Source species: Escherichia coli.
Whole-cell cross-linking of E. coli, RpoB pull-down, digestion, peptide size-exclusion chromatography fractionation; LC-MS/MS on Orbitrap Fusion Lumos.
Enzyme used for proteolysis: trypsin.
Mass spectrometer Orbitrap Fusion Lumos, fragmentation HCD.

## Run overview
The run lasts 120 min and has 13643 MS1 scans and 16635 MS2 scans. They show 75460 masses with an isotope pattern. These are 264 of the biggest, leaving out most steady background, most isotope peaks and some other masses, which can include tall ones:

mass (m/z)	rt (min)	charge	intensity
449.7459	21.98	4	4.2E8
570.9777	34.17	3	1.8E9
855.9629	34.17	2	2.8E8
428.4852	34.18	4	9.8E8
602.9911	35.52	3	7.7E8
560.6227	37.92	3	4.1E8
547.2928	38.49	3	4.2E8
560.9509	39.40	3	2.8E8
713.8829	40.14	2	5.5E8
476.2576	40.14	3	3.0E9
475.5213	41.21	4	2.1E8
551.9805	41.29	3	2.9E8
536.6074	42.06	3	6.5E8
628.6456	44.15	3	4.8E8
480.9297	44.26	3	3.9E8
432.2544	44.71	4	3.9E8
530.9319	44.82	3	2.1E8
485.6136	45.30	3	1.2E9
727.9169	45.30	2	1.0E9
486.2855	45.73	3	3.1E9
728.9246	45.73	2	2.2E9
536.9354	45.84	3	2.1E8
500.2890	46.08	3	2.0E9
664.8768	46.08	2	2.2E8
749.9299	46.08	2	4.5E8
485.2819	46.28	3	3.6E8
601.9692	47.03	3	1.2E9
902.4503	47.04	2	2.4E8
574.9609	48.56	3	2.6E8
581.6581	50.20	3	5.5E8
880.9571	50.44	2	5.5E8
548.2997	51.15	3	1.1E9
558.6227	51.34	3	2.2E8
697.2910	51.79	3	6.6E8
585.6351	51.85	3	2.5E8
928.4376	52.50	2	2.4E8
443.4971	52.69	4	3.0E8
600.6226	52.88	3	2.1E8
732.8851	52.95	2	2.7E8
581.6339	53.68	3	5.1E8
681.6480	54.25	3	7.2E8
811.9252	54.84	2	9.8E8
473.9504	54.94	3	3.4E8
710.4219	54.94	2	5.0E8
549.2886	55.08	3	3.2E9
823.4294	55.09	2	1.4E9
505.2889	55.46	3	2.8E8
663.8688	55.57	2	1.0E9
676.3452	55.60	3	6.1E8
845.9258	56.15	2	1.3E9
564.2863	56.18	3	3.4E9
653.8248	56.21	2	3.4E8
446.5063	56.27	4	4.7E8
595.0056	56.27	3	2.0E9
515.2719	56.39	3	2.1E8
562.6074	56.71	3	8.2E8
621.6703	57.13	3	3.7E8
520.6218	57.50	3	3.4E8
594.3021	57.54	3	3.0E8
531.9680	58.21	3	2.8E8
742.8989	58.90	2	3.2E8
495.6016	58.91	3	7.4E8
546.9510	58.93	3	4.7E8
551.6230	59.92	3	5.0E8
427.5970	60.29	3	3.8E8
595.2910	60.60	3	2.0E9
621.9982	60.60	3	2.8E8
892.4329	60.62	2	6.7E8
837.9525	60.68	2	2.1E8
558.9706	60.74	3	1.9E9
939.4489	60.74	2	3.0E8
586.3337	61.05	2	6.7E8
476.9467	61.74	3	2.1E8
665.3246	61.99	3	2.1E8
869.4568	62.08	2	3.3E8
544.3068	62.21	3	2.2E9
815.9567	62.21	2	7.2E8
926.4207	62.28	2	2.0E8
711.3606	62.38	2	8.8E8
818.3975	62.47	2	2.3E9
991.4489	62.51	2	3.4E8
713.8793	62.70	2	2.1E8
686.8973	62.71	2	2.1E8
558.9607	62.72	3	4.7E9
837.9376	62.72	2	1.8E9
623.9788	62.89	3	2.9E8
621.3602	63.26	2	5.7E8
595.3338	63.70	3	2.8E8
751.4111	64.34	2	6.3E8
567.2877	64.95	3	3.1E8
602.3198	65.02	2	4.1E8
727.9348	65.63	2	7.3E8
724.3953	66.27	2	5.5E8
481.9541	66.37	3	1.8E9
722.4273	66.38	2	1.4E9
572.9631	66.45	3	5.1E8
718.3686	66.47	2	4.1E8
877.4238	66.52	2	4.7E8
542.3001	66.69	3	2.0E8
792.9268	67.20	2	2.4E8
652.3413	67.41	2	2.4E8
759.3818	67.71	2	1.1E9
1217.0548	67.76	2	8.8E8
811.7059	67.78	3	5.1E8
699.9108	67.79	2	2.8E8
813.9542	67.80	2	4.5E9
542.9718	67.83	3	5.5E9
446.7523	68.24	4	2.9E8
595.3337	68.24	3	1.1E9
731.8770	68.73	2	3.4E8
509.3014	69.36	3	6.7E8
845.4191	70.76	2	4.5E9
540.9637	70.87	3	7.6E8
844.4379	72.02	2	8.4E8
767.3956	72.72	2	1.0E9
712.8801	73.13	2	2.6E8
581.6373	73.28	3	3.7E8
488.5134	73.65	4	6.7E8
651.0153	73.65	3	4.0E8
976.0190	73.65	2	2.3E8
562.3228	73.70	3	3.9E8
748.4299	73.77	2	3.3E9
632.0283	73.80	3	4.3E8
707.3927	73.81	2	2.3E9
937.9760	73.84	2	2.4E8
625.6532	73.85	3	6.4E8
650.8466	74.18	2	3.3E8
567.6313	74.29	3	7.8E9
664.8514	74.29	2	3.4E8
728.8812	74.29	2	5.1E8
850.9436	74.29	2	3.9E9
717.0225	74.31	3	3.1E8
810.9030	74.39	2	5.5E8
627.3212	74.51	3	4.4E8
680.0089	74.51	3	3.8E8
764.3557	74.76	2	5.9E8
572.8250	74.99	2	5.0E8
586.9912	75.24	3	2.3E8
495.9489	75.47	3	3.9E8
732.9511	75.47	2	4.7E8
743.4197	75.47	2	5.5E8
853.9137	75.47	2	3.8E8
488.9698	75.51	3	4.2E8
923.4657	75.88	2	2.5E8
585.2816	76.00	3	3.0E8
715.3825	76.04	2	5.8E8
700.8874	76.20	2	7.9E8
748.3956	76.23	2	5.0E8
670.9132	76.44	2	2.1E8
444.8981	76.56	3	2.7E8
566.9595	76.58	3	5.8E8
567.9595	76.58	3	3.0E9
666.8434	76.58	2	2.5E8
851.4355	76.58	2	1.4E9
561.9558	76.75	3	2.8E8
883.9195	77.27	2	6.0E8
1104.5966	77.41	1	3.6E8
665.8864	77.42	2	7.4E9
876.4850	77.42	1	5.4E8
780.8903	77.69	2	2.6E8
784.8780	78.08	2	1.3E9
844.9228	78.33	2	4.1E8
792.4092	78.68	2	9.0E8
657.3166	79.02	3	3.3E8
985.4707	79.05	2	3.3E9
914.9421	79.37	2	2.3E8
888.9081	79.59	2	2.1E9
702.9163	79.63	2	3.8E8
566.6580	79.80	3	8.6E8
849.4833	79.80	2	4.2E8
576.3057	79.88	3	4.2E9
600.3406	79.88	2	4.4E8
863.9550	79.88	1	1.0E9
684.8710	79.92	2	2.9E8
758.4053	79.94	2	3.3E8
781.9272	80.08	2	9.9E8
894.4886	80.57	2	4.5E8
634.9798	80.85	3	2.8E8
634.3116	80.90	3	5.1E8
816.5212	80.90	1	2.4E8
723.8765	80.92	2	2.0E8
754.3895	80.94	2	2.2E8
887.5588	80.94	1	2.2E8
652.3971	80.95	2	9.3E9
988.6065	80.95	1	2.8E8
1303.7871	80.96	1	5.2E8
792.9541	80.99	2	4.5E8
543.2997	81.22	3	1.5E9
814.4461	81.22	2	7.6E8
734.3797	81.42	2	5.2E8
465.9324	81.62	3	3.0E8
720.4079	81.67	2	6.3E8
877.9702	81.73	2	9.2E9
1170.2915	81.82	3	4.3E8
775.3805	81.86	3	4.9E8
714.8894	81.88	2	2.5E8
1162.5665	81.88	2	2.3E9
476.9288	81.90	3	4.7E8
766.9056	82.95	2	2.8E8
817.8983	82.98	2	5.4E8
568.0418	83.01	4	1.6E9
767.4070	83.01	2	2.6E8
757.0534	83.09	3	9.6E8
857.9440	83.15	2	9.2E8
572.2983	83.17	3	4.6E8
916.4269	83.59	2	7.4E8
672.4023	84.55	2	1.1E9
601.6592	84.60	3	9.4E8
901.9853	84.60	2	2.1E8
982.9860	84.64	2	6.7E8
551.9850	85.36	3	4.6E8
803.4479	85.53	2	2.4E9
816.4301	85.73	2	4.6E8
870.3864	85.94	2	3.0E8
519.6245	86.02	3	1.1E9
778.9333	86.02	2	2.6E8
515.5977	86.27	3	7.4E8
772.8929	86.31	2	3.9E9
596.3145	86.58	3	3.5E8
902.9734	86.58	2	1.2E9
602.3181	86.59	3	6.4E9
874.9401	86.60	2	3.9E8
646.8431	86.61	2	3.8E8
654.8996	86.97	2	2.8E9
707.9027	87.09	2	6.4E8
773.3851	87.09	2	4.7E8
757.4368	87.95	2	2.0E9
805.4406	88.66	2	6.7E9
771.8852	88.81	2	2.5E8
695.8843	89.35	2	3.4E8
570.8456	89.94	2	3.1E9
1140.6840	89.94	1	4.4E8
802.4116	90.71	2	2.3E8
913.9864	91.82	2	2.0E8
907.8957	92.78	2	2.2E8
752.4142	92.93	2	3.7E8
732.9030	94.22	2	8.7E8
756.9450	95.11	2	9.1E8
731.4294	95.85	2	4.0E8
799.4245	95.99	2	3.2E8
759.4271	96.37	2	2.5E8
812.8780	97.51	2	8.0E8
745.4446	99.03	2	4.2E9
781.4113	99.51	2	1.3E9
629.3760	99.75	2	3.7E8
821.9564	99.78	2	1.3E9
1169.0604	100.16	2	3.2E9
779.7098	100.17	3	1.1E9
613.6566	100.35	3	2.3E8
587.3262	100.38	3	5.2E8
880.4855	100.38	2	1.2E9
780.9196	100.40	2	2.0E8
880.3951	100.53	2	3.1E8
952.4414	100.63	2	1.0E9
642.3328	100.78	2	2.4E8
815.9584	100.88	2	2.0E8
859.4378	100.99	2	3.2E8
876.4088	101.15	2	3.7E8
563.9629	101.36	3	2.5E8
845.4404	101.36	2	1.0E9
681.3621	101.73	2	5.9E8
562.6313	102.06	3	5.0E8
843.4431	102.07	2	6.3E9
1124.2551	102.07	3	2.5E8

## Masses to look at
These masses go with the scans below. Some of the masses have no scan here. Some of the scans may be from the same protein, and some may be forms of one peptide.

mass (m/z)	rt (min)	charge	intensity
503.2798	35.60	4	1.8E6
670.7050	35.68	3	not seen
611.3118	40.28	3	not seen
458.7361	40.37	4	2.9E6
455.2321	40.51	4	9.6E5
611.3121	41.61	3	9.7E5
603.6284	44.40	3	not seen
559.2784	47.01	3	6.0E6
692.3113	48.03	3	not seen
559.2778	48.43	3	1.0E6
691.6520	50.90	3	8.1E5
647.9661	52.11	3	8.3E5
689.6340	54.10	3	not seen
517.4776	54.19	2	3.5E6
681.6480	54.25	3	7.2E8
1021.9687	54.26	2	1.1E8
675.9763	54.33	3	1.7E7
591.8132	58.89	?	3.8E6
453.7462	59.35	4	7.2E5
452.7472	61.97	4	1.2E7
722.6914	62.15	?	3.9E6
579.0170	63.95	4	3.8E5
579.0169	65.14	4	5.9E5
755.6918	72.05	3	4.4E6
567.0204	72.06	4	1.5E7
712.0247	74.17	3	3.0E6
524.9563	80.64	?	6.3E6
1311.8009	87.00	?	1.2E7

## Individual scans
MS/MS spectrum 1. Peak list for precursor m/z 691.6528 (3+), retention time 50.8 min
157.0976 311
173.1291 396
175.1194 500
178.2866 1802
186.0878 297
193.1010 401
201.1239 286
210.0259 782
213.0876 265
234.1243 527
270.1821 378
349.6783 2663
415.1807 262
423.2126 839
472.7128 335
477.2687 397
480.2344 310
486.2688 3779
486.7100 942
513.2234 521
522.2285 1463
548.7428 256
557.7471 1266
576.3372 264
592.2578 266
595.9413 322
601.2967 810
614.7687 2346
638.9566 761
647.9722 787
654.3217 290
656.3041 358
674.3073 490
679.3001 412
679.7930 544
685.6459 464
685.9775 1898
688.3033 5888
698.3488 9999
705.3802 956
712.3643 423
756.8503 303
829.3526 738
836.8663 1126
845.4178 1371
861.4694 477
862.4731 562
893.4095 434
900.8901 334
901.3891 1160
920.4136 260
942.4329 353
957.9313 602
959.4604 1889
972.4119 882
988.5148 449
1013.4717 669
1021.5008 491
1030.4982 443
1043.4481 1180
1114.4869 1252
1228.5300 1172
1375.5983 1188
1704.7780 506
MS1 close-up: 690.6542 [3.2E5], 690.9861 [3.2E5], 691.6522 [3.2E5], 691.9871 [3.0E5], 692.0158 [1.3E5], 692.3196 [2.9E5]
Peak identities: 175.1194 y_1 +R | 486.2688 y_4 +PVD | 601.2967 y_5 +D | 698.3488 y_6 +P | 349.6783 y_6^2+ | 845.4178 y_7 +F | 423.2126 y_7^2+ | 959.4604 y_8 +N | 480.2344 y_8^2+ | 1030.4982 y_9 +A | 201.1239 b_2 +TV | 829.3526 b_7 | 415.1807 b_7^2+ | 972.4119 b_8 +E(+14.02) | 486.7100 b_8^2+ | 1043.4481 b_9 +A | 522.2285 b_9^2+ | 1114.4869 b_10 +A | 557.7471 b_10^2+ | 1228.5300 b_11 +N | 614.7687 b_11^2+ | 1375.5983 b_12 +F | 688.3033 b_12^2+ | 942.4329 y_8-NH3 | 1013.4717 y_9-NH3 | 513.2234 b_9-H2O^2+ | 548.7428 b_10-H2O^2+ | 679.3001 b_12-H2O^2+ | 679.7930 b_12-NH3^2+ | 173.1291 a_2 | 685.6459 parent-H2O^3+ | 685.9775 parent-NH3^3+ | 186.0878 int AN | 213.0876 int PD
Shortlist:
1. TVTHM(+15.99)QDE(+14.02)AANFPDPVDR	0.85
2. something unlisted	0.15
From: RNA polymerase-binding transcription factor DksA (dksA, P0ABS3)

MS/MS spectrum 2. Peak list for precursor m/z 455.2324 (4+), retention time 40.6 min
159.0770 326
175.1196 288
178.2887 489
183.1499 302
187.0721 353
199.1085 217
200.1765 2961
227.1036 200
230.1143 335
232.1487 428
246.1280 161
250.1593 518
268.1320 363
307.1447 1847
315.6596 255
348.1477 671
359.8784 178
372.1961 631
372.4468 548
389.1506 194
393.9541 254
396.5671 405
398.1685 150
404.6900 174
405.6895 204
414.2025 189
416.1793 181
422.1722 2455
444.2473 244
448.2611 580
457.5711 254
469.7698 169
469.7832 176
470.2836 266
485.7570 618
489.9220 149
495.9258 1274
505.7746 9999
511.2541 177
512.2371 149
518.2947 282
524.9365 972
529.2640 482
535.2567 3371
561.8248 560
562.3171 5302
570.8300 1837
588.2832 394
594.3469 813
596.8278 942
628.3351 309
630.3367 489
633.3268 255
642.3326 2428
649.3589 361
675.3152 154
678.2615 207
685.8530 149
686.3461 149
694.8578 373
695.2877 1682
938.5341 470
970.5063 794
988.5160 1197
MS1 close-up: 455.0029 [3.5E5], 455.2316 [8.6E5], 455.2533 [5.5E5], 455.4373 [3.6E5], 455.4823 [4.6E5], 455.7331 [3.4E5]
Peak identities: 307.1447 y_2 +C(+57.02)K | 422.1722 y_3 +D | 535.2567 y_4 +I | 268.1320 y_4^2+ | 695.2877 y_5 +C(+57.02) | 348.1477 y_5^2+ | 404.6900 y_6^2+ +L | 448.2611 b_8^2+ | 505.7746 b_9^2+ +D | 562.3171 b_10^2+ +L | 642.3326 b_11^2+ +C(+57.02) | 678.2615 y_5-NH3 | 633.3268 b_11-H2O^2+ | 159.0770 int AD-CO | 187.0721 int AD | 199.1085 int PT | 389.1506 int DLC(+57.02)
Shortlist:
1. RLEARPTADLC(+57.02)IDC(+57.02)K	0.90
From: RNA polymerase-binding transcription factor DksA (dksA, P0ABS3)

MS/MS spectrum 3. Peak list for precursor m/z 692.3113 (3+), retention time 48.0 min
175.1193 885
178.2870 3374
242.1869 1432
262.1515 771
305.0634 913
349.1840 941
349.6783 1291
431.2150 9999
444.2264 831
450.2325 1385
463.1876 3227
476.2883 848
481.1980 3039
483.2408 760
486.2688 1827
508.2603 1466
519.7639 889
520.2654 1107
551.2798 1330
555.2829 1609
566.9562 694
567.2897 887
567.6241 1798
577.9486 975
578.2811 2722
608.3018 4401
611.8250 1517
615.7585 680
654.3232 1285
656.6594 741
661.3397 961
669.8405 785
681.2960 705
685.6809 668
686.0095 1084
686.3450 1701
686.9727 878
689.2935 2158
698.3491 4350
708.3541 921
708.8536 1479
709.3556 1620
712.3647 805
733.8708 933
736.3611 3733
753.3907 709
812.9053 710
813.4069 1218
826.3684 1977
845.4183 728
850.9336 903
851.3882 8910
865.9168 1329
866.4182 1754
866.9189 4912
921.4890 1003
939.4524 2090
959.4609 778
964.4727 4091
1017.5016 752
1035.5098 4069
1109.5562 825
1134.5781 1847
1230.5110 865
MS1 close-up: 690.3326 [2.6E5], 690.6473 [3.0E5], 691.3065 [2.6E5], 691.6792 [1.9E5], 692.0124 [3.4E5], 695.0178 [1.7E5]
Peak identities: 175.1193 y_1 +R | 486.2688 y_4 +PVD | 698.3491 y_6 +PD | 349.6783 y_6^2+ | 845.4183 y_7 +F | 959.4609 y_8 +N | 1230.5110 b_11 | 615.7585 b_11^2+ | 689.2935 b_12^2+ +F
Shortlist:
1. TVTHM(+31.99)QDEAANFPDPVDR	0.35
2. something unlisted	0.65
From: RNA polymerase-binding transcription factor DksA (dksA, P0ABS3), if the peptide is right

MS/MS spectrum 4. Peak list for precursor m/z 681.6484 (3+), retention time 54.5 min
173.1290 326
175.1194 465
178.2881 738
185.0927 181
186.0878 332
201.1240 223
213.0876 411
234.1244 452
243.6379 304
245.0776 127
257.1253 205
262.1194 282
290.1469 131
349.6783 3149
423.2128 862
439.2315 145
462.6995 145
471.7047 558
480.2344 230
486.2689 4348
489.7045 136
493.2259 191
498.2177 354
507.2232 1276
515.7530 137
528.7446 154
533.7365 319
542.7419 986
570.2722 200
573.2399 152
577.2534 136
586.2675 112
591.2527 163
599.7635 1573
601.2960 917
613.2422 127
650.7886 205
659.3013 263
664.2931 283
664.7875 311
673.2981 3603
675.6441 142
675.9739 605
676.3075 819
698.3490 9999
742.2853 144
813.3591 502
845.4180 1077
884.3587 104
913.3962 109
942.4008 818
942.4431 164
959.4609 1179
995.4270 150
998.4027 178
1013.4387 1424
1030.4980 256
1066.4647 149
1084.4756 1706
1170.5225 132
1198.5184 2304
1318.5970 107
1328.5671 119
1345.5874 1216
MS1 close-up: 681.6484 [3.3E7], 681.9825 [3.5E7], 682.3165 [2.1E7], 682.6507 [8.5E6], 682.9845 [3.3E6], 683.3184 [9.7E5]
Against scan 1, the neutral mass is about 30.01 Da lighter. Recurring here: scan 1's y_5, y_6, y_6^2+, y_7, y_7^2+, y_8, y_8^2+ and y_9. Shifted by that mass, divided by the ion's charge: scan 1's b_8 to 942.4008, b_8^2+ to 471.7047, b_9 to 1013.4387, b_9^2+ to 507.2232, b_10 to 1084.4756.
Peak identities: 175.1194 y_1 +R | 290.1469 y_2 +D | 486.2689 y_4 +PV | 243.6379 y_4^2+ | 601.2960 y_5 +D | 698.3490 y_6 +P | 349.6783 y_6^2+ | 845.4180 y_7 +F | 423.2128 y_7^2+ | 959.4609 y_8 +N | 480.2344 y_8^2+ | 1030.4980 y_9 +A | 515.7530 y_9^2+ | 201.1240 b_2 +TV | 439.2315 b_4 +TH | 570.2722 b_5 +M | 813.3591 b_7 +QD | 942.4008 b_8 +E | 471.7047 b_8^2+ | 1013.4387 b_9 +A | 507.2232 b_9^2+ | 1084.4756 b_10 +A | 542.7419 b_10^2+ | 1198.5184 b_11 +N | 599.7635 b_11^2+ | 1345.5874 b_12 +F | 673.2981 b_12^2+ | 942.4431 y_8-NH3 | 913.3962 y_16-NH3^2+ | 462.6995 b_8-H2O^2+ | 995.4270 b_9-H2O | 498.2177 b_9-H2O^2+ | 1066.4647 b_10-H2O | 533.7365 b_10-H2O^2+ | 591.2527 b_11-NH3^2+ | 1328.5671 b_12-NH3 | 664.2931 b_12-H2O^2+ | 664.7875 b_12-NH3^2+ | 173.1290 a_2 | 1170.5225 a_11 | 675.6441 parent-H2O^3+ | 675.9739 parent-NH3^3+ | 185.0927 int PD-CO | 186.0878 int AN | 213.0876 int PD | 234.1244 int NF-CO | 245.0776 int DE | 257.1253 int AAN | 262.1194 int NF | 676.3075 parent-NH3^3+ 13C
Shortlist:
1. TVTHMQDEAANFPDPVDR	0.98
From: RNA polymerase-binding transcription factor DksA (dksA, P0ABS3)

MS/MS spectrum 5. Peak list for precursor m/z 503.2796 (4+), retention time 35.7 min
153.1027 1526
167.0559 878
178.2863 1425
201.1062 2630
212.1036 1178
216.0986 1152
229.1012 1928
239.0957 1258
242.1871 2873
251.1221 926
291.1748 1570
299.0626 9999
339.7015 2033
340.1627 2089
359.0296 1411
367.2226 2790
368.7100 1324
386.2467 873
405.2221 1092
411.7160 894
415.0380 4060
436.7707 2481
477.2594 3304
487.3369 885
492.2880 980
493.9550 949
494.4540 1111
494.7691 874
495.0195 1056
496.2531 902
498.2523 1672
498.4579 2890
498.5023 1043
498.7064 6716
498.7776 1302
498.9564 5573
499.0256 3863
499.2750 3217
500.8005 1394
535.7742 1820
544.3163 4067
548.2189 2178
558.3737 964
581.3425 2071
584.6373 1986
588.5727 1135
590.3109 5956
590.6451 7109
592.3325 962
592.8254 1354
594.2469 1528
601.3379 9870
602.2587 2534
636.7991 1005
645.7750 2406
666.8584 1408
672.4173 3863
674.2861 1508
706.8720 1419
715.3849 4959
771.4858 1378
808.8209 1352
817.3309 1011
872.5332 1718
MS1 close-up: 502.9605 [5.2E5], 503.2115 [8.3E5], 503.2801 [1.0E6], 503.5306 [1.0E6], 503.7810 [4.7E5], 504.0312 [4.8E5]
Peak identities: 487.3369 y_4 | 558.3737 y_5 +A | 672.4173 y_6 +N | 771.4858 y_7 +V | 386.2467 y_7^2+ | 872.5332 y_8 +T | 436.7707 y_8^2+ | 500.8005 y_9^2+ +Q | 544.3163 y_10^2+ +S | 601.3379 y_11^2+ +N | 666.8584 y_12^2+ +M | 715.3849 y_13^2+ +P | 477.2594 y_13^3+ | 590.3109 y_16^3+ +PNQ | 242.1871 b_2 +IK | 581.3425 b_5 +PNQ | 291.1748 b_5^2+ | 339.7015 b_6^2+ +P | 405.2221 b_7^2+ +M | 492.2880 y_9-NH3^2+ | 592.3325 y_11-H2O^2+ | 592.8254 y_11-NH3^2+ | 706.8720 y_13-NH3^2+ | 498.7776 parent-H2O^4+ | 499.0256 parent-NH3^4+ | 201.1062 int PM-CO | 212.1036 int PN | 216.0986 int SQ | 229.1012 int PM | 340.1627 int PNQ | 499.2750 parent-NH3^4+ 13C | 590.6451 y_16^3+ 13C
Shortlist:
1. IKPNQPMNSQTVNAALKR	0.99
From: Prophage integrase IntA (intA, P32053)

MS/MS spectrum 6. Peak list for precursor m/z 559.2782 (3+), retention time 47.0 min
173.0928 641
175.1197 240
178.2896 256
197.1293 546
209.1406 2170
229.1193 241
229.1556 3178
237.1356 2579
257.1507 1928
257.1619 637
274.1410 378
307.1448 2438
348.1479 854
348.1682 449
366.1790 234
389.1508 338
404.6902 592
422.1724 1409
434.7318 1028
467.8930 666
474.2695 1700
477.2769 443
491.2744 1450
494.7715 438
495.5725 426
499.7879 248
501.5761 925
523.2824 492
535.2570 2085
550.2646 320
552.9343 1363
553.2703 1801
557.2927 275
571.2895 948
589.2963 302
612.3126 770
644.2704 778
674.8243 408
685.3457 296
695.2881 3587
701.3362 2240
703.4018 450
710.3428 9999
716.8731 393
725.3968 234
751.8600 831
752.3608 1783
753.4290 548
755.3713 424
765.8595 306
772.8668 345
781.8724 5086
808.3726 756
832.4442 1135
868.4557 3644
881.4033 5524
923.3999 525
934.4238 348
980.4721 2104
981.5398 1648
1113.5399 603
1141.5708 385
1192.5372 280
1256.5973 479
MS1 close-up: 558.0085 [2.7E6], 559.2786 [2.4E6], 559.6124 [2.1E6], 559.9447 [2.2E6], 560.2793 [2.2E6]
Compared with scan 2, this peptide measures about 142.09 Da lighter. Shared peaks include scan 2's y_2, y_3, y_4, y_5, y_5^2+ and y_6^2+. Shifted by that mass, divided by the ion's charge: that scan's b_9^2+ to 434.7318 (b_8^2+ here), b_10^2+ to 491.2744 (b_9^2+ here), b_11^2+ to 571.2895 (b_10^2+ here).
Peak identities: 307.1448 y_2 +C(+57.02)K | 422.1724 y_3 +D | 535.2570 y_4 +I | 695.2881 y_5 +C(+57.02) | 348.1479 y_5^2+ | 808.3726 y_6 +L | 404.6902 y_6^2+ | 923.3999 y_7 +D | 1192.5372 y_10 +PTA | 674.8243 y_11^2+ +R | 710.3428 y_12^2+ +A | 781.8724 y_13^2+ +E(+14.02) | 257.1507 b_2 +LE(+14.02) | 753.4290 b_7 | 868.4557 b_8 +D | 434.7318 b_8^2+ | 981.5398 b_9 +L | 491.2744 b_9^2+ | 1141.5708 b_10 +C(+57.02) | 571.2895 b_10^2+ | 685.3457 b_12^2+ +ID | 701.3362 y_12-H2O^2+ | 772.8668 y_13-H2O^2+ | 229.1556 a_2 | 553.2703 parent-H2O^3+ | 173.0928 int TA | 229.1193 int DL | 389.1508 int DLC(+57.02)
Shortlist:
1. LE(+14.02)ARPTADLC(+57.02)IDC(+57.02)K	0.90
From: RNA polymerase-binding transcription factor DksA (dksA, P0ABS3)

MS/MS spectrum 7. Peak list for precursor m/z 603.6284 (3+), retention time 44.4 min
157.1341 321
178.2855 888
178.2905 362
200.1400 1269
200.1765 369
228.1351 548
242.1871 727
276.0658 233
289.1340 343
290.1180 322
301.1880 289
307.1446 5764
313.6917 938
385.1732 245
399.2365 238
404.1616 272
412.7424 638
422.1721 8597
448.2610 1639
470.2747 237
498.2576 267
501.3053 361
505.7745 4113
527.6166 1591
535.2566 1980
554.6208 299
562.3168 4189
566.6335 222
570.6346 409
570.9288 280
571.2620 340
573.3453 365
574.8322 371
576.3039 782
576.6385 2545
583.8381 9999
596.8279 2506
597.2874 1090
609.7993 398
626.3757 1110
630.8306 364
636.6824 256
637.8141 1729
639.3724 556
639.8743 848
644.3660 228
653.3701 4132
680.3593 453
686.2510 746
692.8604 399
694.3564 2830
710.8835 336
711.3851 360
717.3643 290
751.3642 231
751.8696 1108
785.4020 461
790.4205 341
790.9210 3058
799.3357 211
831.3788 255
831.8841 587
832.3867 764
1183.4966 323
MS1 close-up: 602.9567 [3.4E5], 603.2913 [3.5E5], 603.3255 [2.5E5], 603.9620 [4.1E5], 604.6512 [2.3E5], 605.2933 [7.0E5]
Relative to scan 2, the neutral mass is about 9.04 Da lighter. Recurring here: that scan's b_8^2+, b_9^2+, b_10^2+, y_2, y_3 and y_4. Moved by the same mass, divided by the ion's charge: that scan's b_11^2+ to 637.8141, y_5 to 686.2510.
Peak identities: 307.1446 y_2 +C(+57.02)K | 422.1721 y_3 +D | 535.2566 y_4 +I | 686.2510 y_5 +C(+47.98) | 799.3357 y_6 +L | 1183.4966 y_10 | 399.2365 b_3 +RLE | 470.2747 b_4 +A | 626.3757 b_5 +R | 313.6917 b_5^2+ | 412.7424 b_7^2+ +PT | 448.2610 b_8^2+ +A | 505.7745 b_9^2+ +D | 562.3168 b_10^2+ +L | 637.8141 b_11^2+ +C(+47.98) | 694.3564 b_12^2+ +I | 751.8696 b_13^2+ +D | 831.8841 b_14^2+ +C(+57.02) | 289.1340 y_2-H2O | 290.1180 y_2-NH3 | 404.1616 y_3-H2O | 276.0658 int DC(+57.02) | 385.1732 int PTAD | 498.2576 int PTADL | 832.3867 b_14^2+ 13C
Shortlist:
1. RLEARPTADLC(+47.98)IDC(+57.02)K	0.90
From: RNA polymerase-binding transcription factor DksA (dksA, P0ABS3)

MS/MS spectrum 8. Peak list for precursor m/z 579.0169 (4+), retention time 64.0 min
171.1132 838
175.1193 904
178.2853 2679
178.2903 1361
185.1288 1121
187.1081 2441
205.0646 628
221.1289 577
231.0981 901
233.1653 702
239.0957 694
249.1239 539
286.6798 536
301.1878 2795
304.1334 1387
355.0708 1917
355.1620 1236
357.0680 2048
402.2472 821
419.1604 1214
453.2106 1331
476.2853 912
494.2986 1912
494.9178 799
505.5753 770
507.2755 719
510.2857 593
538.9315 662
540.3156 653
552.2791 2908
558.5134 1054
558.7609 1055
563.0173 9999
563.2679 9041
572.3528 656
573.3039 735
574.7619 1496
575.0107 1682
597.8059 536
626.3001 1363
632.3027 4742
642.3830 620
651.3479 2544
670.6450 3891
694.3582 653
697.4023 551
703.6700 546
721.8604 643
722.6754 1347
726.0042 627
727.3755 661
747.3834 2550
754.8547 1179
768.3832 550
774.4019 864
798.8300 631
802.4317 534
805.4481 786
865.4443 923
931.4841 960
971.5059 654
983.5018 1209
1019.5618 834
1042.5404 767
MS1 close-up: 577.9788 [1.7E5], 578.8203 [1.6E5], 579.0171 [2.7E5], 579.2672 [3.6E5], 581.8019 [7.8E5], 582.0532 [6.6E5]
Peak identities: 301.1878 y_3 +PGK | 642.3830 y_6 +EVL | 805.4481 y_7 +Y | 507.2755 y_9^2+ +AH | 721.8604 y_12^2+ +NWE | 632.3027 y_15^3+ +PW(+31.99)H | 670.6450 y_16^3+ +D | 703.6700 y_17^3+ +V | 722.6754 y_18^3+ +G | 205.0646 b_2 +M(+15.99)G | 304.1334 b_3 +V | 419.1604 b_4 +D | 187.1081 y_2-NH3 | 355.1620 b_4-CH4SO | 563.0173 parent-CH4SO^4+ | 574.7619 parent-NH3^4+ | 563.2679 parent-CH4SO^4+ 13C | 575.0107 parent-NH3^4+ 13C
Shortlist:
1. M(+15.99)GVDPW(+31.99)HNWEAHYEVLPGK	0.75
2. M(+15.99)GVDPWHNW(+31.99)EAHYEVLPGK	0.10
3. something unlisted	0.15
Too few site-determining ions to place the modification firmly.
From: DNA topoisomerase 1 (topA, P06612)

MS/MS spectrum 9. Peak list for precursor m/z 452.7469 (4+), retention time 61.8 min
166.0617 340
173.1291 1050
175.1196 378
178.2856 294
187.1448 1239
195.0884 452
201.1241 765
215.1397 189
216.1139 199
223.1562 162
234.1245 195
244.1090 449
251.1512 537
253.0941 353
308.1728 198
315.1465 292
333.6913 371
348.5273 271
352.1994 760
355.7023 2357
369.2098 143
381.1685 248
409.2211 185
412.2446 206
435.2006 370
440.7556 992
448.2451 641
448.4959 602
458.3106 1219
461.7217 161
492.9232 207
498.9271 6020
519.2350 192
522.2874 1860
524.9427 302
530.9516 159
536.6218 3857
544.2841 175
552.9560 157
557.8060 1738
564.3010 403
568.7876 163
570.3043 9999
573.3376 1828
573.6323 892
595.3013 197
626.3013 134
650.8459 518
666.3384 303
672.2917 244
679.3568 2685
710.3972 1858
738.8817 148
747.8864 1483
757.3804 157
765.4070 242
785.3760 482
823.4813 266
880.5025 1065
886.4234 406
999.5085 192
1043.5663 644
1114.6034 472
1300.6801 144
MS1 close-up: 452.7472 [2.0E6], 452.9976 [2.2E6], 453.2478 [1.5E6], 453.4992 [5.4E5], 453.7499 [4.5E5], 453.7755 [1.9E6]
Peak identities: 175.1196 y_1 +R | 458.3106 y_4 +GLL | 573.3376 y_5 +D | 710.3972 y_6 +H | 355.7023 y_6^2+ | 823.4813 y_7 +I | 412.2446 y_7^2+ | 880.5025 y_8 +G | 440.7556 y_8^2+ | 1043.5663 y_9 +Y | 522.2874 y_9^2+ | 348.5273 y_9^3+ | 1114.6034 y_10 +A | 557.8060 y_10^2+ | 1300.6801 y_11 +W | 650.8459 y_11^2+ | 679.3568 y_12^2+ +G | 747.8864 y_13^2+ +H | 498.9271 y_13^3+ | 536.6218 y_14^3+ +I | 570.3043 y_15^3+ +T | 201.1241 b_2 +VT | 765.4070 b_7 | 738.8817 y_13-H2O^2+ | 173.1291 a_2 | 448.2451 parent-H2O^4+ | 187.1448 int TI-CO | 195.0884 int HG | 215.1397 int TI | 216.1139 int GW-CO | 223.1562 int IH-CO | 244.1090 int GW | 251.1512 int IH | 253.0941 int HD | 308.1728 int IHG | 315.1465 int GWA | 352.1994 int TIH | 381.1685 int HGW | 409.2211 int TIHG | 448.4959 parent-H2O^4+ 13C
Shortlist:
1. VTIHGWAYGIHDGLLR	0.99
From: Carbonic anhydrase 2 (can, P61517)

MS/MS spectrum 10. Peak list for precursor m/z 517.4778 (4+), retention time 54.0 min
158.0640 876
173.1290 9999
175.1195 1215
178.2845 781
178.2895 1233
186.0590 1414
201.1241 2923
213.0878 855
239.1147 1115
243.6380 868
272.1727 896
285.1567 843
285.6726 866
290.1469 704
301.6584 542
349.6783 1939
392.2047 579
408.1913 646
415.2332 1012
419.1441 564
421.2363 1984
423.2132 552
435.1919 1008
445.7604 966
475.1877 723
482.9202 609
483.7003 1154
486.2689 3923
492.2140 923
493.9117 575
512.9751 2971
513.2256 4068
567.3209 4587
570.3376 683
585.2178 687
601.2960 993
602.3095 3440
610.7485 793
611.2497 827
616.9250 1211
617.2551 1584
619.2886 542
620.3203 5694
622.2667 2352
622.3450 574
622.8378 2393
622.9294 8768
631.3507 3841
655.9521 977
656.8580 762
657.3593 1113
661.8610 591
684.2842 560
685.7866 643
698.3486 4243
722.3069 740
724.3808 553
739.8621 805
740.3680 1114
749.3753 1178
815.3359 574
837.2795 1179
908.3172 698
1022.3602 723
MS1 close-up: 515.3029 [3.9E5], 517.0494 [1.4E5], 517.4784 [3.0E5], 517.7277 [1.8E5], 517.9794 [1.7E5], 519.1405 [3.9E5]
Peak identities: nothing assigned
Shortlist: not identified

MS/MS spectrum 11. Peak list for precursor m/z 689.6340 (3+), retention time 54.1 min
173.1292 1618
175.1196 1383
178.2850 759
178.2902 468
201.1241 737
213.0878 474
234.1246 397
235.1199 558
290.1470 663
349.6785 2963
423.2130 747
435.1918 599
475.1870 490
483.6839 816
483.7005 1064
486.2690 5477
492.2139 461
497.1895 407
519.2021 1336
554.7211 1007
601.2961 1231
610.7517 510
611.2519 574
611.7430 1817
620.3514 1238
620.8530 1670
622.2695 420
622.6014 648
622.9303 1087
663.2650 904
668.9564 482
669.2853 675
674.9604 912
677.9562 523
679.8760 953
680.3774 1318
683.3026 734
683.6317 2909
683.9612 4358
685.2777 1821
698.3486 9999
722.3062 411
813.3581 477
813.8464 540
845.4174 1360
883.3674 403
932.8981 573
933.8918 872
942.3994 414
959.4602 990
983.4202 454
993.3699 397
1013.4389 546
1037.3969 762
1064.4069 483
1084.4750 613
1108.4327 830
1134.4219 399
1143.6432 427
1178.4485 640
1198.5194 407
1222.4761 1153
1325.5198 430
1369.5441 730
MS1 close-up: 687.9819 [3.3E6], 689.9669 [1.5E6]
Against scan 4, this peptide measures about 23.96 Da heavier. Shared peaks include that scan's y_2, y_4, y_5, y_6, y_6^2+, y_7, y_7^2+ and y_8. Shifted by that mass, divided by the ion's charge: that scan's b_8^2+ to 483.6839, b_9 to 1037.3969, b_9^2+ to 519.2021, b_10 to 1108.4327, b_10^2+ to 554.7211.
Peak identities: 175.1196 y_1 +R | 290.1470 y_2 +D | 486.2690 y_4 +PV | 601.2961 y_5 +D | 698.3486 y_6 +P | 349.6785 y_6^2+ | 845.4174 y_7 +F | 423.2130 y_7^2+ | 959.4602 y_8 +N | 883.3674 y_15^2+ | 933.8918 y_16^2+ +T | 622.9303 y_16^3+ | 983.4202 y_17^2+ +V | 201.1241 b_2 +TV | 813.3581 b_7 | 483.6839 b_8^2+ +E(+23.96) | 1037.3969 b_9 +A | 519.2021 b_9^2+ | 1108.4327 b_10 +A | 554.7211 b_10^2+ | 1222.4761 b_11 +N | 611.7430 b_11^2+ | 1369.5441 b_12 +F | 685.2777 b_12^2+ | 173.1292 a_2 | 683.6317 parent-H2O^3+ | 683.9612 parent-NH3^3+ | 213.0878 int PD
Shortlist:
1. TVTHMQDEAANFPDPVDR plus an aluminium ion in place of three protons (+23.958 Da), site not determined	0.90
From: RNA polymerase-binding transcription factor DksA (dksA, P0ABS3)

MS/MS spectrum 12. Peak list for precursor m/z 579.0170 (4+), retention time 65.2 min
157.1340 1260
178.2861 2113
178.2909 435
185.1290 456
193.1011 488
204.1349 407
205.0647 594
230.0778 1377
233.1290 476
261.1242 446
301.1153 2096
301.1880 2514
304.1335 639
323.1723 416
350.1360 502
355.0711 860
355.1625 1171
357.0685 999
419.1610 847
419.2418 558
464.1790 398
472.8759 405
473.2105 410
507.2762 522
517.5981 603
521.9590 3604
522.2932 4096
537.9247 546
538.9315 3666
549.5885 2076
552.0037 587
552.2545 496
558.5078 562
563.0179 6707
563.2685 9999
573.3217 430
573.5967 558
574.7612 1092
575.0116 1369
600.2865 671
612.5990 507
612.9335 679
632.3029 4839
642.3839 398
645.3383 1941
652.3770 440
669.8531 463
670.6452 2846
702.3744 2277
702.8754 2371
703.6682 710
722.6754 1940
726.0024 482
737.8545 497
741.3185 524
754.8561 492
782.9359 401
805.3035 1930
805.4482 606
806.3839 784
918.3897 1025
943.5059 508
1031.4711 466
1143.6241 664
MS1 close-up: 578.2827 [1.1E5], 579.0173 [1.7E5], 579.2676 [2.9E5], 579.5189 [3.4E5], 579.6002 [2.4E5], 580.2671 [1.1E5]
Peak identities: 204.1349 y_2 +GK | 301.1880 y_3 +P | 642.3839 y_6 +EVL | 805.4482 y_7 +Y | 507.2762 y_9^2+ +AH | 737.8545 y_12^2+ +NW(+31.99)E | 806.3839 y_13^2+ +H | 537.9247 y_13^3+ | 632.3029 y_15^3+ +PW | 670.6452 y_16^3+ +D | 703.6682 y_17^3+ +V | 722.6754 y_18^3+ +G | 205.0647 b_2 +M(+15.99)G | 304.1335 b_3 +V | 419.1610 b_4 +D | 355.1625 b_4-CH4SO | 563.0179 parent-CH4SO^4+ | 574.7612 parent-NH3^4+ | 563.2685 parent-CH4SO^4+ 13C | 575.0116 parent-NH3^4+ 13C
Shortlist:
1. M(+15.99)GVDPWHNW(+31.99)EAHYEVLPGK	0.85
2. something unlisted	0.15
From: DNA topoisomerase 1 (topA, P06612)

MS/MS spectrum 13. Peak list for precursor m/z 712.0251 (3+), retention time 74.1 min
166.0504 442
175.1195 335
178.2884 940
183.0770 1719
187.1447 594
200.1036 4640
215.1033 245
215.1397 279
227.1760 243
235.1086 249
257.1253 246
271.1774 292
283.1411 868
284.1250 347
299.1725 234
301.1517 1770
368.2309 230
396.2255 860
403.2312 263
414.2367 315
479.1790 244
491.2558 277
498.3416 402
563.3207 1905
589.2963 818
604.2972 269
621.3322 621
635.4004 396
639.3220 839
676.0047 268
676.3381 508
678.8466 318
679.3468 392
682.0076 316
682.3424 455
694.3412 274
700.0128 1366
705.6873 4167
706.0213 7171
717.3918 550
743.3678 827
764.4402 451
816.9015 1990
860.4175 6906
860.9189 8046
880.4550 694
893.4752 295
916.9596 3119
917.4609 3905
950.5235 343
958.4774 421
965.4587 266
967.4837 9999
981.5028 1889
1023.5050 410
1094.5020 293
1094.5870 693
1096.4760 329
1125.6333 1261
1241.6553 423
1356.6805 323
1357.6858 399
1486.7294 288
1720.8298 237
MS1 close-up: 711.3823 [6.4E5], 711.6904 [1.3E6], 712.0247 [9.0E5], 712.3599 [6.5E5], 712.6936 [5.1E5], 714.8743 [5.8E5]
Peak identities: nothing assigned
Shortlist: unknown
Part of the spectrum fits: AQTISFEDFITYKGEQGAK, 3+, precursor 711.69. Ions: 200.1036 b_2 | 301.1517 b_3 | 403.2312 y_4 | 414.2367 b_4 | 589.2963 y_6 | 717.3918 y_7 | 880.4550 y_8 | 981.5028 y_9 | 1094.5870 y_10 | 1241.6553 y_11 | 1356.6805 y_12

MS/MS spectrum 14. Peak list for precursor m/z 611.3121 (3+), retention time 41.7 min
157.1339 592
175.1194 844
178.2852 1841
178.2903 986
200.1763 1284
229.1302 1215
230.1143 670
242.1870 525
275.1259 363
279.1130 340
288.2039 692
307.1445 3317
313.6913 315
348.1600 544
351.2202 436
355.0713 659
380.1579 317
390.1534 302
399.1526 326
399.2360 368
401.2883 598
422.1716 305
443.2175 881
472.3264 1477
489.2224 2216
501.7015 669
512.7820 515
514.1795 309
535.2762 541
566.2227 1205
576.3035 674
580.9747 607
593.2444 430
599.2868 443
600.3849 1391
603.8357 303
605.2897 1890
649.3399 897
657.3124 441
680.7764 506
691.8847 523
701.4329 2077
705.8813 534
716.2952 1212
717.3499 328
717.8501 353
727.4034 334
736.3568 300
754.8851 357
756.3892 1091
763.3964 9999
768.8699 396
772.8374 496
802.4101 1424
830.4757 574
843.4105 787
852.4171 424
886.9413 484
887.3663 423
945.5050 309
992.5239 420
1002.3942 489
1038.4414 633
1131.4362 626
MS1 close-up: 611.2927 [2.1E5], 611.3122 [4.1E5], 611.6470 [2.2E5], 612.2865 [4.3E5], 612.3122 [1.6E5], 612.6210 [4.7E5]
Peak identities: nothing assigned
Shortlist: no confident match

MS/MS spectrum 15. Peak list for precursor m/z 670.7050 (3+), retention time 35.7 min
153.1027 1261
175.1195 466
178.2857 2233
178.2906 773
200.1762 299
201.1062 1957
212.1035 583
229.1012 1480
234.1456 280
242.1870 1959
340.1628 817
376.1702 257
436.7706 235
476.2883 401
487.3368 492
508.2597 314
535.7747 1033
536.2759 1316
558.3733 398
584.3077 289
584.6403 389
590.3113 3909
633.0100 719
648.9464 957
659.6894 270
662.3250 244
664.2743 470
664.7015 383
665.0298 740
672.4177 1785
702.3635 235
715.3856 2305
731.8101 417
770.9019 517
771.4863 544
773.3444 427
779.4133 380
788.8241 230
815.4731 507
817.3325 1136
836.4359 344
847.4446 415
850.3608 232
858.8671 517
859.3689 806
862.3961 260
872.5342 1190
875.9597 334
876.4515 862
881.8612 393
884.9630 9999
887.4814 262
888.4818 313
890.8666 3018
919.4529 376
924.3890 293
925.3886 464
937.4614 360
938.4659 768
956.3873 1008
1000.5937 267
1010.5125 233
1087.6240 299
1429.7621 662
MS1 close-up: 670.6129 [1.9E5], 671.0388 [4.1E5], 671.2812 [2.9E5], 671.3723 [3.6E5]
Same neutral mass as scan 5, at another charge and at about the same time. The peaks in common include that scan's y_4, y_5, y_6, y_7, y_8, y_8^2+, y_13^2+ and y_16^3+.
Peak identities: 175.1195 y_1 +R | 487.3368 y_4 +ALK | 558.3733 y_5 +A | 672.4177 y_6 +N | 771.4863 y_7 +V | 872.5342 y_8 +T | 436.7706 y_8^2+ | 1000.5937 y_9 +Q | 1087.6240 y_10 +S | 1429.7621 y_13 +PMN | 715.3856 y_13^2+ | 779.4133 y_14^2+ +Q | 836.4359 y_15^2+ +N | 884.9630 y_16^2+ +P | 590.3113 y_16^3+ | 633.0100 y_17^3+ +K | 242.1870 b_2 +IK | 1010.5125 b_9 | 770.9019 y_14-NH3^2+ | 875.9597 y_16-H2O^2+ | 876.4515 y_16-NH3^2+ | 664.7015 parent-H2O^3+ | 665.0298 parent-NH3^3+ | 201.1062 int PM-CO | 212.1035 int PN | 229.1012 int PM | 340.1628 int PNQ
Shortlist:
1. IKPNQPMNSQTVNAALKR	0.99
From: Prophage integrase IntA (intA, P32053)

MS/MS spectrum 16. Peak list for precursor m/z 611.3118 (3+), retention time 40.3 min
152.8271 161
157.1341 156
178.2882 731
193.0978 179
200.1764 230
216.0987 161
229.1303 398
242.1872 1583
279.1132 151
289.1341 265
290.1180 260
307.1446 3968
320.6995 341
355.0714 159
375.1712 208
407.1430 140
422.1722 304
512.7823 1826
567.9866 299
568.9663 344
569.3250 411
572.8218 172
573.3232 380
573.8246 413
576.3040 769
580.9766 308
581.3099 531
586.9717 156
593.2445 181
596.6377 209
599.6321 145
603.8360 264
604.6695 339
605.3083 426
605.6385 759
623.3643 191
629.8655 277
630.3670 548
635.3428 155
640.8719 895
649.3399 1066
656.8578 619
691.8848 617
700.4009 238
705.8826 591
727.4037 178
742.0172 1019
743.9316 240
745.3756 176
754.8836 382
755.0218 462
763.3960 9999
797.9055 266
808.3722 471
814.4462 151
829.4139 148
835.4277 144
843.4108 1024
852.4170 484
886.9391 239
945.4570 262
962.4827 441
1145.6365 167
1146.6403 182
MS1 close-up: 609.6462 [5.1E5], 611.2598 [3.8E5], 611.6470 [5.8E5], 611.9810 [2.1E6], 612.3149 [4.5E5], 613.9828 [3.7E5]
Peak identities: 307.1446 y_2 +C(+57.02)K | 422.1722 y_3 +D | 808.3722 y_6 +LC(+57.02)I | 320.6995 b_5^2+ | 512.7823 b_9^2+ | 569.3250 b_10^2+ +L | 649.3399 b_11^2+ +C(+57.02) | 705.8826 b_12^2+ +I | 763.3960 b_13^2+ +D | 843.4108 b_14^2+ +C(+57.02) | 289.1341 y_2-H2O | 290.1180 y_2-NH3 | 829.4139 y_14-H2O^2+ | 623.3643 b_5-NH3 | 754.8836 b_13-NH3^2+ | 605.3083 parent-H2O^3+ | 605.6385 parent-NH3^3+
Shortlist:
1. RLE(+14.02)ARPTADLC(+57.02)IDC(+57.02)K	0.40
2. RLEAR(+14.02)PTADLC(+57.02)IDC(+57.02)K	0.25
3. R(+14.02)LEARPTADLC(+57.02)IDC(+57.02)K	0.25
Too few site-determining ions to place the modification firmly.
From: RNA polymerase-binding transcription factor DksA (dksA, P0ABS3)

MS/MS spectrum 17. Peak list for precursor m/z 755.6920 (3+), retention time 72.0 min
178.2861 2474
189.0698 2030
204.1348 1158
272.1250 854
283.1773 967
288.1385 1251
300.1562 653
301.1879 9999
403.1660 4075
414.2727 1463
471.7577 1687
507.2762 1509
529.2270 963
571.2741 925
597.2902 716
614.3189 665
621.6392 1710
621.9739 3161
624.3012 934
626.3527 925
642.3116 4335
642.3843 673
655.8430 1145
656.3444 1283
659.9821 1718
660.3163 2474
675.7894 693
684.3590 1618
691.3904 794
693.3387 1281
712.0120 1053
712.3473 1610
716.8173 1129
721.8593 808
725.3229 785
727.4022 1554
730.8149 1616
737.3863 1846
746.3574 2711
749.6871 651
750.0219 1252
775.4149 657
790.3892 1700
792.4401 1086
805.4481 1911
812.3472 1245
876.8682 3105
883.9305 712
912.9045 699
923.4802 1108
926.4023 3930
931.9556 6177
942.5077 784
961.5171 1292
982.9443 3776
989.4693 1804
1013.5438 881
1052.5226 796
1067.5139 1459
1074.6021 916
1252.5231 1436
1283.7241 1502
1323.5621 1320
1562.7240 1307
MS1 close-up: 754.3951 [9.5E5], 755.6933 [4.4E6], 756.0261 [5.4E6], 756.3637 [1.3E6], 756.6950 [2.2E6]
Relative to scan 12, this peptide measures about 47.98 Da lighter. Recurring here: scan 12's y_2, y_3, y_6, y_7 and y_9^2+.
Peak identities: 204.1348 y_2 +GK | 301.1879 y_3 +P | 414.2727 y_4 +L | 642.3843 y_6 +EV | 805.4481 y_7 +Y | 942.5077 y_8 +H | 471.7577 y_8^2+ | 1013.5438 y_9 +A | 507.2762 y_9^2+ | 721.8593 y_12^2+ +NWE | 790.3892 y_13^2+ +H | 931.9556 y_15^2+ +PW | 989.4693 y_16^2+ +D | 659.9821 y_16^3+ | 1067.5139 y_18^2+ +GV | 712.0120 y_18^3+ | 189.0698 b_2 +MG | 288.1385 b_3 +V | 403.1660 b_4 +D | 1252.5231 b_10 | 1323.5621 b_11 +A | 730.8149 b_12^2+ +H | 812.3472 b_13^2+ +Y | 876.8682 b_14^2+ +E | 926.4023 b_15^2+ +V | 982.9443 b_16^2+ +L | 283.1773 y_3-H2O | 749.6871 parent-H2O^3+ | 750.0219 parent-NH3^3+ | 272.1250 int GVD | 660.3163 y_16^3+ 13C | 712.3473 y_18^3+ 13C
Shortlist:
1. MGVDPWHNWEAHYEVLPGK	0.99
From: DNA topoisomerase 1 (topA, P06612)

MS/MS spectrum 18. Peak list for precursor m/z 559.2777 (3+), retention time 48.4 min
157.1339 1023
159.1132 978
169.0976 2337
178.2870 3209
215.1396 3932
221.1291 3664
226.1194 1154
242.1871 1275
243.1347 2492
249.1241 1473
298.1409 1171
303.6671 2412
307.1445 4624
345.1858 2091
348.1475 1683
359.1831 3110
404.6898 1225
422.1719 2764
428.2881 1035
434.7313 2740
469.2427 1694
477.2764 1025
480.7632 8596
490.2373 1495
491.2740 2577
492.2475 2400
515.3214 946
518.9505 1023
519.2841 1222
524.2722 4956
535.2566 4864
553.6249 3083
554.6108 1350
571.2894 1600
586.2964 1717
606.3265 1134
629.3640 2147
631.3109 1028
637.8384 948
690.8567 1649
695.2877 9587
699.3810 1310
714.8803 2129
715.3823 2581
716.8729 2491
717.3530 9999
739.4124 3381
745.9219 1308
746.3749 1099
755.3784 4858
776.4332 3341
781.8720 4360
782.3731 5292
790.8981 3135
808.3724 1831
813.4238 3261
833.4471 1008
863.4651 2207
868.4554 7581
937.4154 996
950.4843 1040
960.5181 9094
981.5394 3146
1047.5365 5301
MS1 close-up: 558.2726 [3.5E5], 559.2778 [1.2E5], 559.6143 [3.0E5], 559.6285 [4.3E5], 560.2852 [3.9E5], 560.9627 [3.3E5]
Peak identities: nothing assigned
Shortlist: no confident match

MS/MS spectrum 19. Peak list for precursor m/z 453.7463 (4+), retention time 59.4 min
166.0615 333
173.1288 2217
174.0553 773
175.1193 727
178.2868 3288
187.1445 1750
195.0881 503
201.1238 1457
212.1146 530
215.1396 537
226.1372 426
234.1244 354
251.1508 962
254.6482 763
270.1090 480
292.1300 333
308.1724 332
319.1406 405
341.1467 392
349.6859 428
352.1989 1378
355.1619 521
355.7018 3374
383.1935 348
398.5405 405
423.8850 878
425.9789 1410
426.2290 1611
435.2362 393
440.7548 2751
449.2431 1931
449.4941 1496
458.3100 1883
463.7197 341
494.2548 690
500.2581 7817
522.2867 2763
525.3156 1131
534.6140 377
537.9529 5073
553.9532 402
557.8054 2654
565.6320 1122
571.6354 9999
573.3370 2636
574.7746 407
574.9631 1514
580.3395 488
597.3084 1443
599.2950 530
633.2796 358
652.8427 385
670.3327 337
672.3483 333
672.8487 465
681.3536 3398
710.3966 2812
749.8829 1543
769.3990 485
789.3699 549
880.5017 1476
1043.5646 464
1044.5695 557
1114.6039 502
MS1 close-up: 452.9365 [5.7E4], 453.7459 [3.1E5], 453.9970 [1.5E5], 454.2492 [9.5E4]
Compared with scan 9, the neutral mass is about 4.00 Da heavier. The peaks in common include scan 9's y_6, y_6^2+, y_8, y_8^2+, y_9, y_9^2+, y_10 and y_10^2+. Shifted by that mass, divided by the ion's charge: scan 9's b_7 to 769.3990, y_11^2+ to 652.8427, y_12^2+ to 681.3536, y_13^2+ to 749.8829, y_13^3+ to 500.2581.
Peak identities: 175.1193 y_1 +R | 458.3100 y_4 +GLL | 573.3370 y_5 +D | 710.3966 y_6 +H | 355.7018 y_6^2+ | 880.5017 y_8 +GI | 440.7548 y_8^2+ | 1043.5646 y_9 +Y | 522.2867 y_9^2+ | 1114.6039 y_10 +A | 557.8054 y_10^2+ | 652.8427 y_11^2+ +W(+3.99) | 681.3536 y_12^2+ +G | 749.8829 y_13^2+ +H | 500.2581 y_13^3+ | 537.9529 y_14^3+ +I | 571.6354 y_15^3+ +T | 201.1238 b_2 +VT | 226.1372 b_4^2+ +IH | 254.6482 b_5^2+ +G | 349.6859 b_6^2+ +W(+3.99) | 769.3990 b_7 +A | 672.3483 y_12-H2O^2+ | 173.1288 a_2 | 449.2431 parent-H2O^4+ | 187.1445 int TI-CO | 195.0881 int HG | 215.1396 int TI | 251.1508 int IH | 292.1300 int AYG | 308.1724 int IHG | 319.1406 int GW(+3.99)A | 352.1989 int TIH | 449.4941 parent-H2O^4+ 13C | 672.8487 y_12-H2O^2+ 13C | 1044.5695 y_9 13C
Shortlist:
1. VTIHGW(+3.99)AYGIHDGLLR	0.90
From: Carbonic anhydrase 2 (can, P61517)

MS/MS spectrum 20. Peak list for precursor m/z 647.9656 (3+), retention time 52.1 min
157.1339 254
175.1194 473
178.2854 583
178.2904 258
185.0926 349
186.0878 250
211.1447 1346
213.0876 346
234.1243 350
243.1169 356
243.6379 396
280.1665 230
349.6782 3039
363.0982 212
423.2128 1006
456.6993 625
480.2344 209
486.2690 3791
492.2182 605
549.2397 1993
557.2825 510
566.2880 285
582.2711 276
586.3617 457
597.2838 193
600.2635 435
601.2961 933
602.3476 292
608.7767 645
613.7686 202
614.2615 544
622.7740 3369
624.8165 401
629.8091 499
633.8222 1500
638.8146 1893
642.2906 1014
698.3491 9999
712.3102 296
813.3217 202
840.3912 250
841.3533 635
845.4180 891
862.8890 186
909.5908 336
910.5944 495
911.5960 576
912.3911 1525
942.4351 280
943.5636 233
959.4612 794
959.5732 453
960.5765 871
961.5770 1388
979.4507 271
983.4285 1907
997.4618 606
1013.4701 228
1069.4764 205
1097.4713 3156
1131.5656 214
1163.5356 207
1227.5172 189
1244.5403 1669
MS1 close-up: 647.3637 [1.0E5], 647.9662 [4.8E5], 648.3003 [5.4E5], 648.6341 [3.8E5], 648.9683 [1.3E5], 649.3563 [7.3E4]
Relative to scan 4, this peptide measures about 101.05 Da lighter. Recurring here: scan 4's y_4^2+, y_5, y_6, y_6^2+, y_7, y_7^2+, y_8 and y_8^2+. Moved by the same mass, divided by the ion's charge: that scan's b_7 to 712.3102 (b_6 here), b_8 to 841.3533 (b_7 here), b_9 to 912.3911 (b_8 here), b_9^2+ to 456.6993 (b_8^2+ here), b_10 to 983.4285 (b_9 here).
Peak identities: 175.1194 y_1 +R | 486.2690 y_4 +PVD | 243.6379 y_4^2+ | 601.2961 y_5 +D | 698.3491 y_6 +P | 349.6782 y_6^2+ | 845.4180 y_7 +F | 423.2128 y_7^2+ | 959.4612 y_8 +N | 480.2344 y_8^2+ | 597.2838 b_5 | 712.3102 b_6 +D | 841.3533 b_7 +E | 912.3911 b_8 +A | 456.6993 b_8^2+ | 983.4285 b_9 +A | 492.2182 b_9^2+ | 1097.4713 b_10 +N | 549.2397 b_10^2+ | 1244.5403 b_11 +F | 622.7740 b_11^2+ | 942.4351 y_8-NH3 | 1013.4701 y_9-NH3 | 1227.5172 b_11-NH3 | 613.7686 b_11-H2O^2+ | 614.2615 b_11-NH3^2+ | 1069.4764 a_10 | 642.2906 parent-NH3^3+ | 185.0926 int PD-CO | 186.0878 int AN | 213.0876 int PD
Shortlist:
1. VTHMQDEAANFPDPVDR	0.99
From: RNA polymerase-binding transcription factor DksA (dksA, P0ABS3)

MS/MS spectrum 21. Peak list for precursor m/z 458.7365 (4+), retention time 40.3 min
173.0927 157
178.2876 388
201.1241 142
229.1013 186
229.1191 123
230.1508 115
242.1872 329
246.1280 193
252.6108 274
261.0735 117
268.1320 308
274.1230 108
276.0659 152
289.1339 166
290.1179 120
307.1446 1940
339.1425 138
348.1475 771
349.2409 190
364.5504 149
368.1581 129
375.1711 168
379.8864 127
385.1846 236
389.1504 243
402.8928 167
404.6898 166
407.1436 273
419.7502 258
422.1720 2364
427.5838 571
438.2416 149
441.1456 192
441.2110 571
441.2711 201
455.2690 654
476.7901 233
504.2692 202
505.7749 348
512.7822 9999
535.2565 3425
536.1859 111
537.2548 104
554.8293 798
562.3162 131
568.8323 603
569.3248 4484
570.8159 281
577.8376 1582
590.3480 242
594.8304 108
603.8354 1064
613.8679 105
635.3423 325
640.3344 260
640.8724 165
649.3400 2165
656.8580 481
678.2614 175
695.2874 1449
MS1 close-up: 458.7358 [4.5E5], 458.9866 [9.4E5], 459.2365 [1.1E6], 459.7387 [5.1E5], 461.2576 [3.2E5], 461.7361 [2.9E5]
Peak identities: 307.1446 y_2 +C(+57.02)K | 422.1720 y_3 +D | 535.2565 y_4 +I | 268.1320 y_4^2+ | 695.2874 y_5 +C(+57.02) | 348.1475 y_5^2+ | 404.6898 y_6^2+ +L | 419.7502 b_7^2+ | 455.2690 b_8^2+ +A | 512.7822 b_9^2+ +D | 569.3248 b_10^2+ +L | 379.8864 b_10^3+ | 649.3400 b_11^2+ +C(+57.02) | 289.1339 y_2-H2O | 290.1179 y_2-NH3 | 678.2614 y_5-NH3 | 339.1425 y_5-H2O^2+ | 504.2692 b_9-NH3^2+ | 640.3344 b_11-H2O^2+ | 173.0927 int TA | 201.1241 int DL-CO | 229.1191 int DL | 246.1280 int LC(+57.02)-CO | 274.1230 int LC(+57.02) | 276.0659 int DC(+57.02) | 389.1504 int DLC(+57.02)
Shortlist:
1. RLE(+14.02)ARPTADLC(+57.02)IDC(+57.02)K	0.40
2. RLEAR(+14.02)PTADLC(+57.02)IDC(+57.02)K	0.25
3. R(+14.02)LEARPTADLC(+57.02)IDC(+57.02)K	0.25
4. something unlisted	0.10
Too few site-determining ions to place the modification firmly.
From: RNA polymerase-binding transcription factor DksA (dksA, P0ABS3)

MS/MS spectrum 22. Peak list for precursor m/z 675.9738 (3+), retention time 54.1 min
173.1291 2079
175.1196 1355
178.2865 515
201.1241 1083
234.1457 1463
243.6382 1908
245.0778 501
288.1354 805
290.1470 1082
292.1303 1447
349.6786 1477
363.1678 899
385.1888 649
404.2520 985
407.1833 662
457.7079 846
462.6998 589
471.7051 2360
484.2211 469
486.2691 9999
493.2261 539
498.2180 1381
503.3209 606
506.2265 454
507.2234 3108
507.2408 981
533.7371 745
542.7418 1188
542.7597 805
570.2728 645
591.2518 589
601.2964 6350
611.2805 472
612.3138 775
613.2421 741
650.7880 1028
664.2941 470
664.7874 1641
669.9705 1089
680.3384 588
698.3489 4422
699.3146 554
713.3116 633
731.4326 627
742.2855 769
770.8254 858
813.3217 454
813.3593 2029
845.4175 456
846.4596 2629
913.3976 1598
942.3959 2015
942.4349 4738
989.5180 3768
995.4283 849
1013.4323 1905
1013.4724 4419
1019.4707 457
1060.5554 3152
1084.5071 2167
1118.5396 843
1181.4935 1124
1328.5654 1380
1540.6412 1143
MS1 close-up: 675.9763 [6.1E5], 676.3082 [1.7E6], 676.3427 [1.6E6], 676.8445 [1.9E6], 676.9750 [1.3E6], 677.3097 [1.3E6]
Relative to scan 4, the neutral mass is about 17.02 Da lighter. Recurring here: scan 4's y_1, y_2, y_4, y_4^2+, y_5, y_6, y_6^2+ and y_7. Moved by the same mass, divided by the ion's charge: that scan's b_11 to 1181.4935, b_11^2+ to 591.2518, b_12 to 1328.5654, b_12^2+ to 664.7874, y_8 to 942.4349.
Peak identities: 175.1196 y_1 +R | 290.1470 y_2 +D | 486.2691 y_4 +PV | 243.6382 y_4^2+ | 601.2964 y_5 +D | 698.3489 y_6 +P | 349.6786 y_6^2+ | 845.4175 y_7 +F | 942.4349 y_8 +N(-17.03) | 1013.4724 y_9 +A | 507.2408 y_9^2+ | 1084.5071 y_10 +A | 542.7597 y_10^2+ | 913.3976 y_16^2+ | 201.1241 b_2 +TV | 570.2728 b_5 +THM | 813.3593 b_7 +QD | 407.1833 b_7^2+ | 942.3959 b_8 +E | 471.7051 b_8^2+ | 1013.4323 b_9 +A | 507.2234 b_9^2+ | 542.7418 b_10^2+ +A | 1181.4935 b_11 +N(-17.03) | 591.2518 b_11^2+ | 1328.5654 b_12 +F | 664.7874 b_12^2+ | 713.3116 b_13^2+ +P | 1540.6412 b_14 +D | 770.8254 b_14^2+ | 680.3384 y_6-H2O | 462.6998 b_8-H2O^2+ | 995.4283 b_9-H2O | 498.2180 b_9-H2O^2+ | 533.7371 b_10-H2O^2+ | 173.1291 a_2 | 669.9705 parent-H2O^3+ | 245.0778 int DE
Shortlist:
1. TVTHMQDEAAN(-17.03)FPDPVDR	0.90
From: RNA polymerase-binding transcription factor DksA (dksA, P0ABS3)

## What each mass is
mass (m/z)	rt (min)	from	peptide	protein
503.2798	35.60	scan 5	IKPNQPMNSQTVNAALKR	intA
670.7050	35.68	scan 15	IKPNQPMNSQTVNAALKR	intA
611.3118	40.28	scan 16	RLE(+14.02)ARPTADLC(+57.02)IDC(+57.02)K (site uncertain)	dksA
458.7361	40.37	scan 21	RLE(+14.02)ARPTADLC(+57.02)IDC(+57.02)K (site uncertain)	dksA
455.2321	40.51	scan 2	RLEARPTADLC(+57.02)IDC(+57.02)K	dksA
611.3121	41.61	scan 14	not assigned	-
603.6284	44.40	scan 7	RLEARPTADLC(+47.98)IDC(+57.02)K	dksA
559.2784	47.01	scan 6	LE(+14.02)ARPTADLC(+57.02)IDC(+57.02)K	dksA
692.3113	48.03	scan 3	TVTHM(+31.99)QDEAANFPDPVDR (only a guess)	dksA, if the peptide is right
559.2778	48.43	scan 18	not assigned	-
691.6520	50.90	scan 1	TVTHM(+15.99)QDE(+14.02)AANFPDPVDR	dksA
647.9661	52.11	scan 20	VTHMQDEAANFPDPVDR	dksA
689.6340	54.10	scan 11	TVTHMQDEAANFPDPVDR and an aluminium ion in place of three protons (+23.958 Da), position not fixed by the fragments	dksA
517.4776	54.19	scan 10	not assigned	-
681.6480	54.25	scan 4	TVTHMQDEAANFPDPVDR	dksA
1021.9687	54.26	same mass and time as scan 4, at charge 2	TVTHMQDEAANFPDPVDR	dksA
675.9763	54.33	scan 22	TVTHMQDEAAN(-17.03)FPDPVDR	dksA
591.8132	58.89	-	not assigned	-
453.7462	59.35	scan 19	VTIHGW(+3.99)AYGIHDGLLR	can
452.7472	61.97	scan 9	VTIHGWAYGIHDGLLR	can
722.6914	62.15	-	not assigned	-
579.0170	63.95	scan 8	M(+15.99)GVDPW(+31.99)HNWEAHYEVLPGK (site uncertain)	topA
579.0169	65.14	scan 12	M(+15.99)GVDPWHNW(+31.99)EAHYEVLPGK	topA
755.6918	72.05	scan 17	MGVDPWHNWEAHYEVLPGK	topA
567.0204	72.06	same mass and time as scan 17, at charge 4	MGVDPWHNWEAHYEVLPGK	topA
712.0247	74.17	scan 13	not assigned	-
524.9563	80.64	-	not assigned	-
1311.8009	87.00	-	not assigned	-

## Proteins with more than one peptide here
- Scans 1, 2, 4, 6, 7, 11, 16, 20, 21 and 22: 4 peptides of RNA polymerase-binding transcription factor DksA (dksA, P0ABS3). These scans cover residues 58-75 and 125-139 of its 151 residues. Scan 3 may belong here too.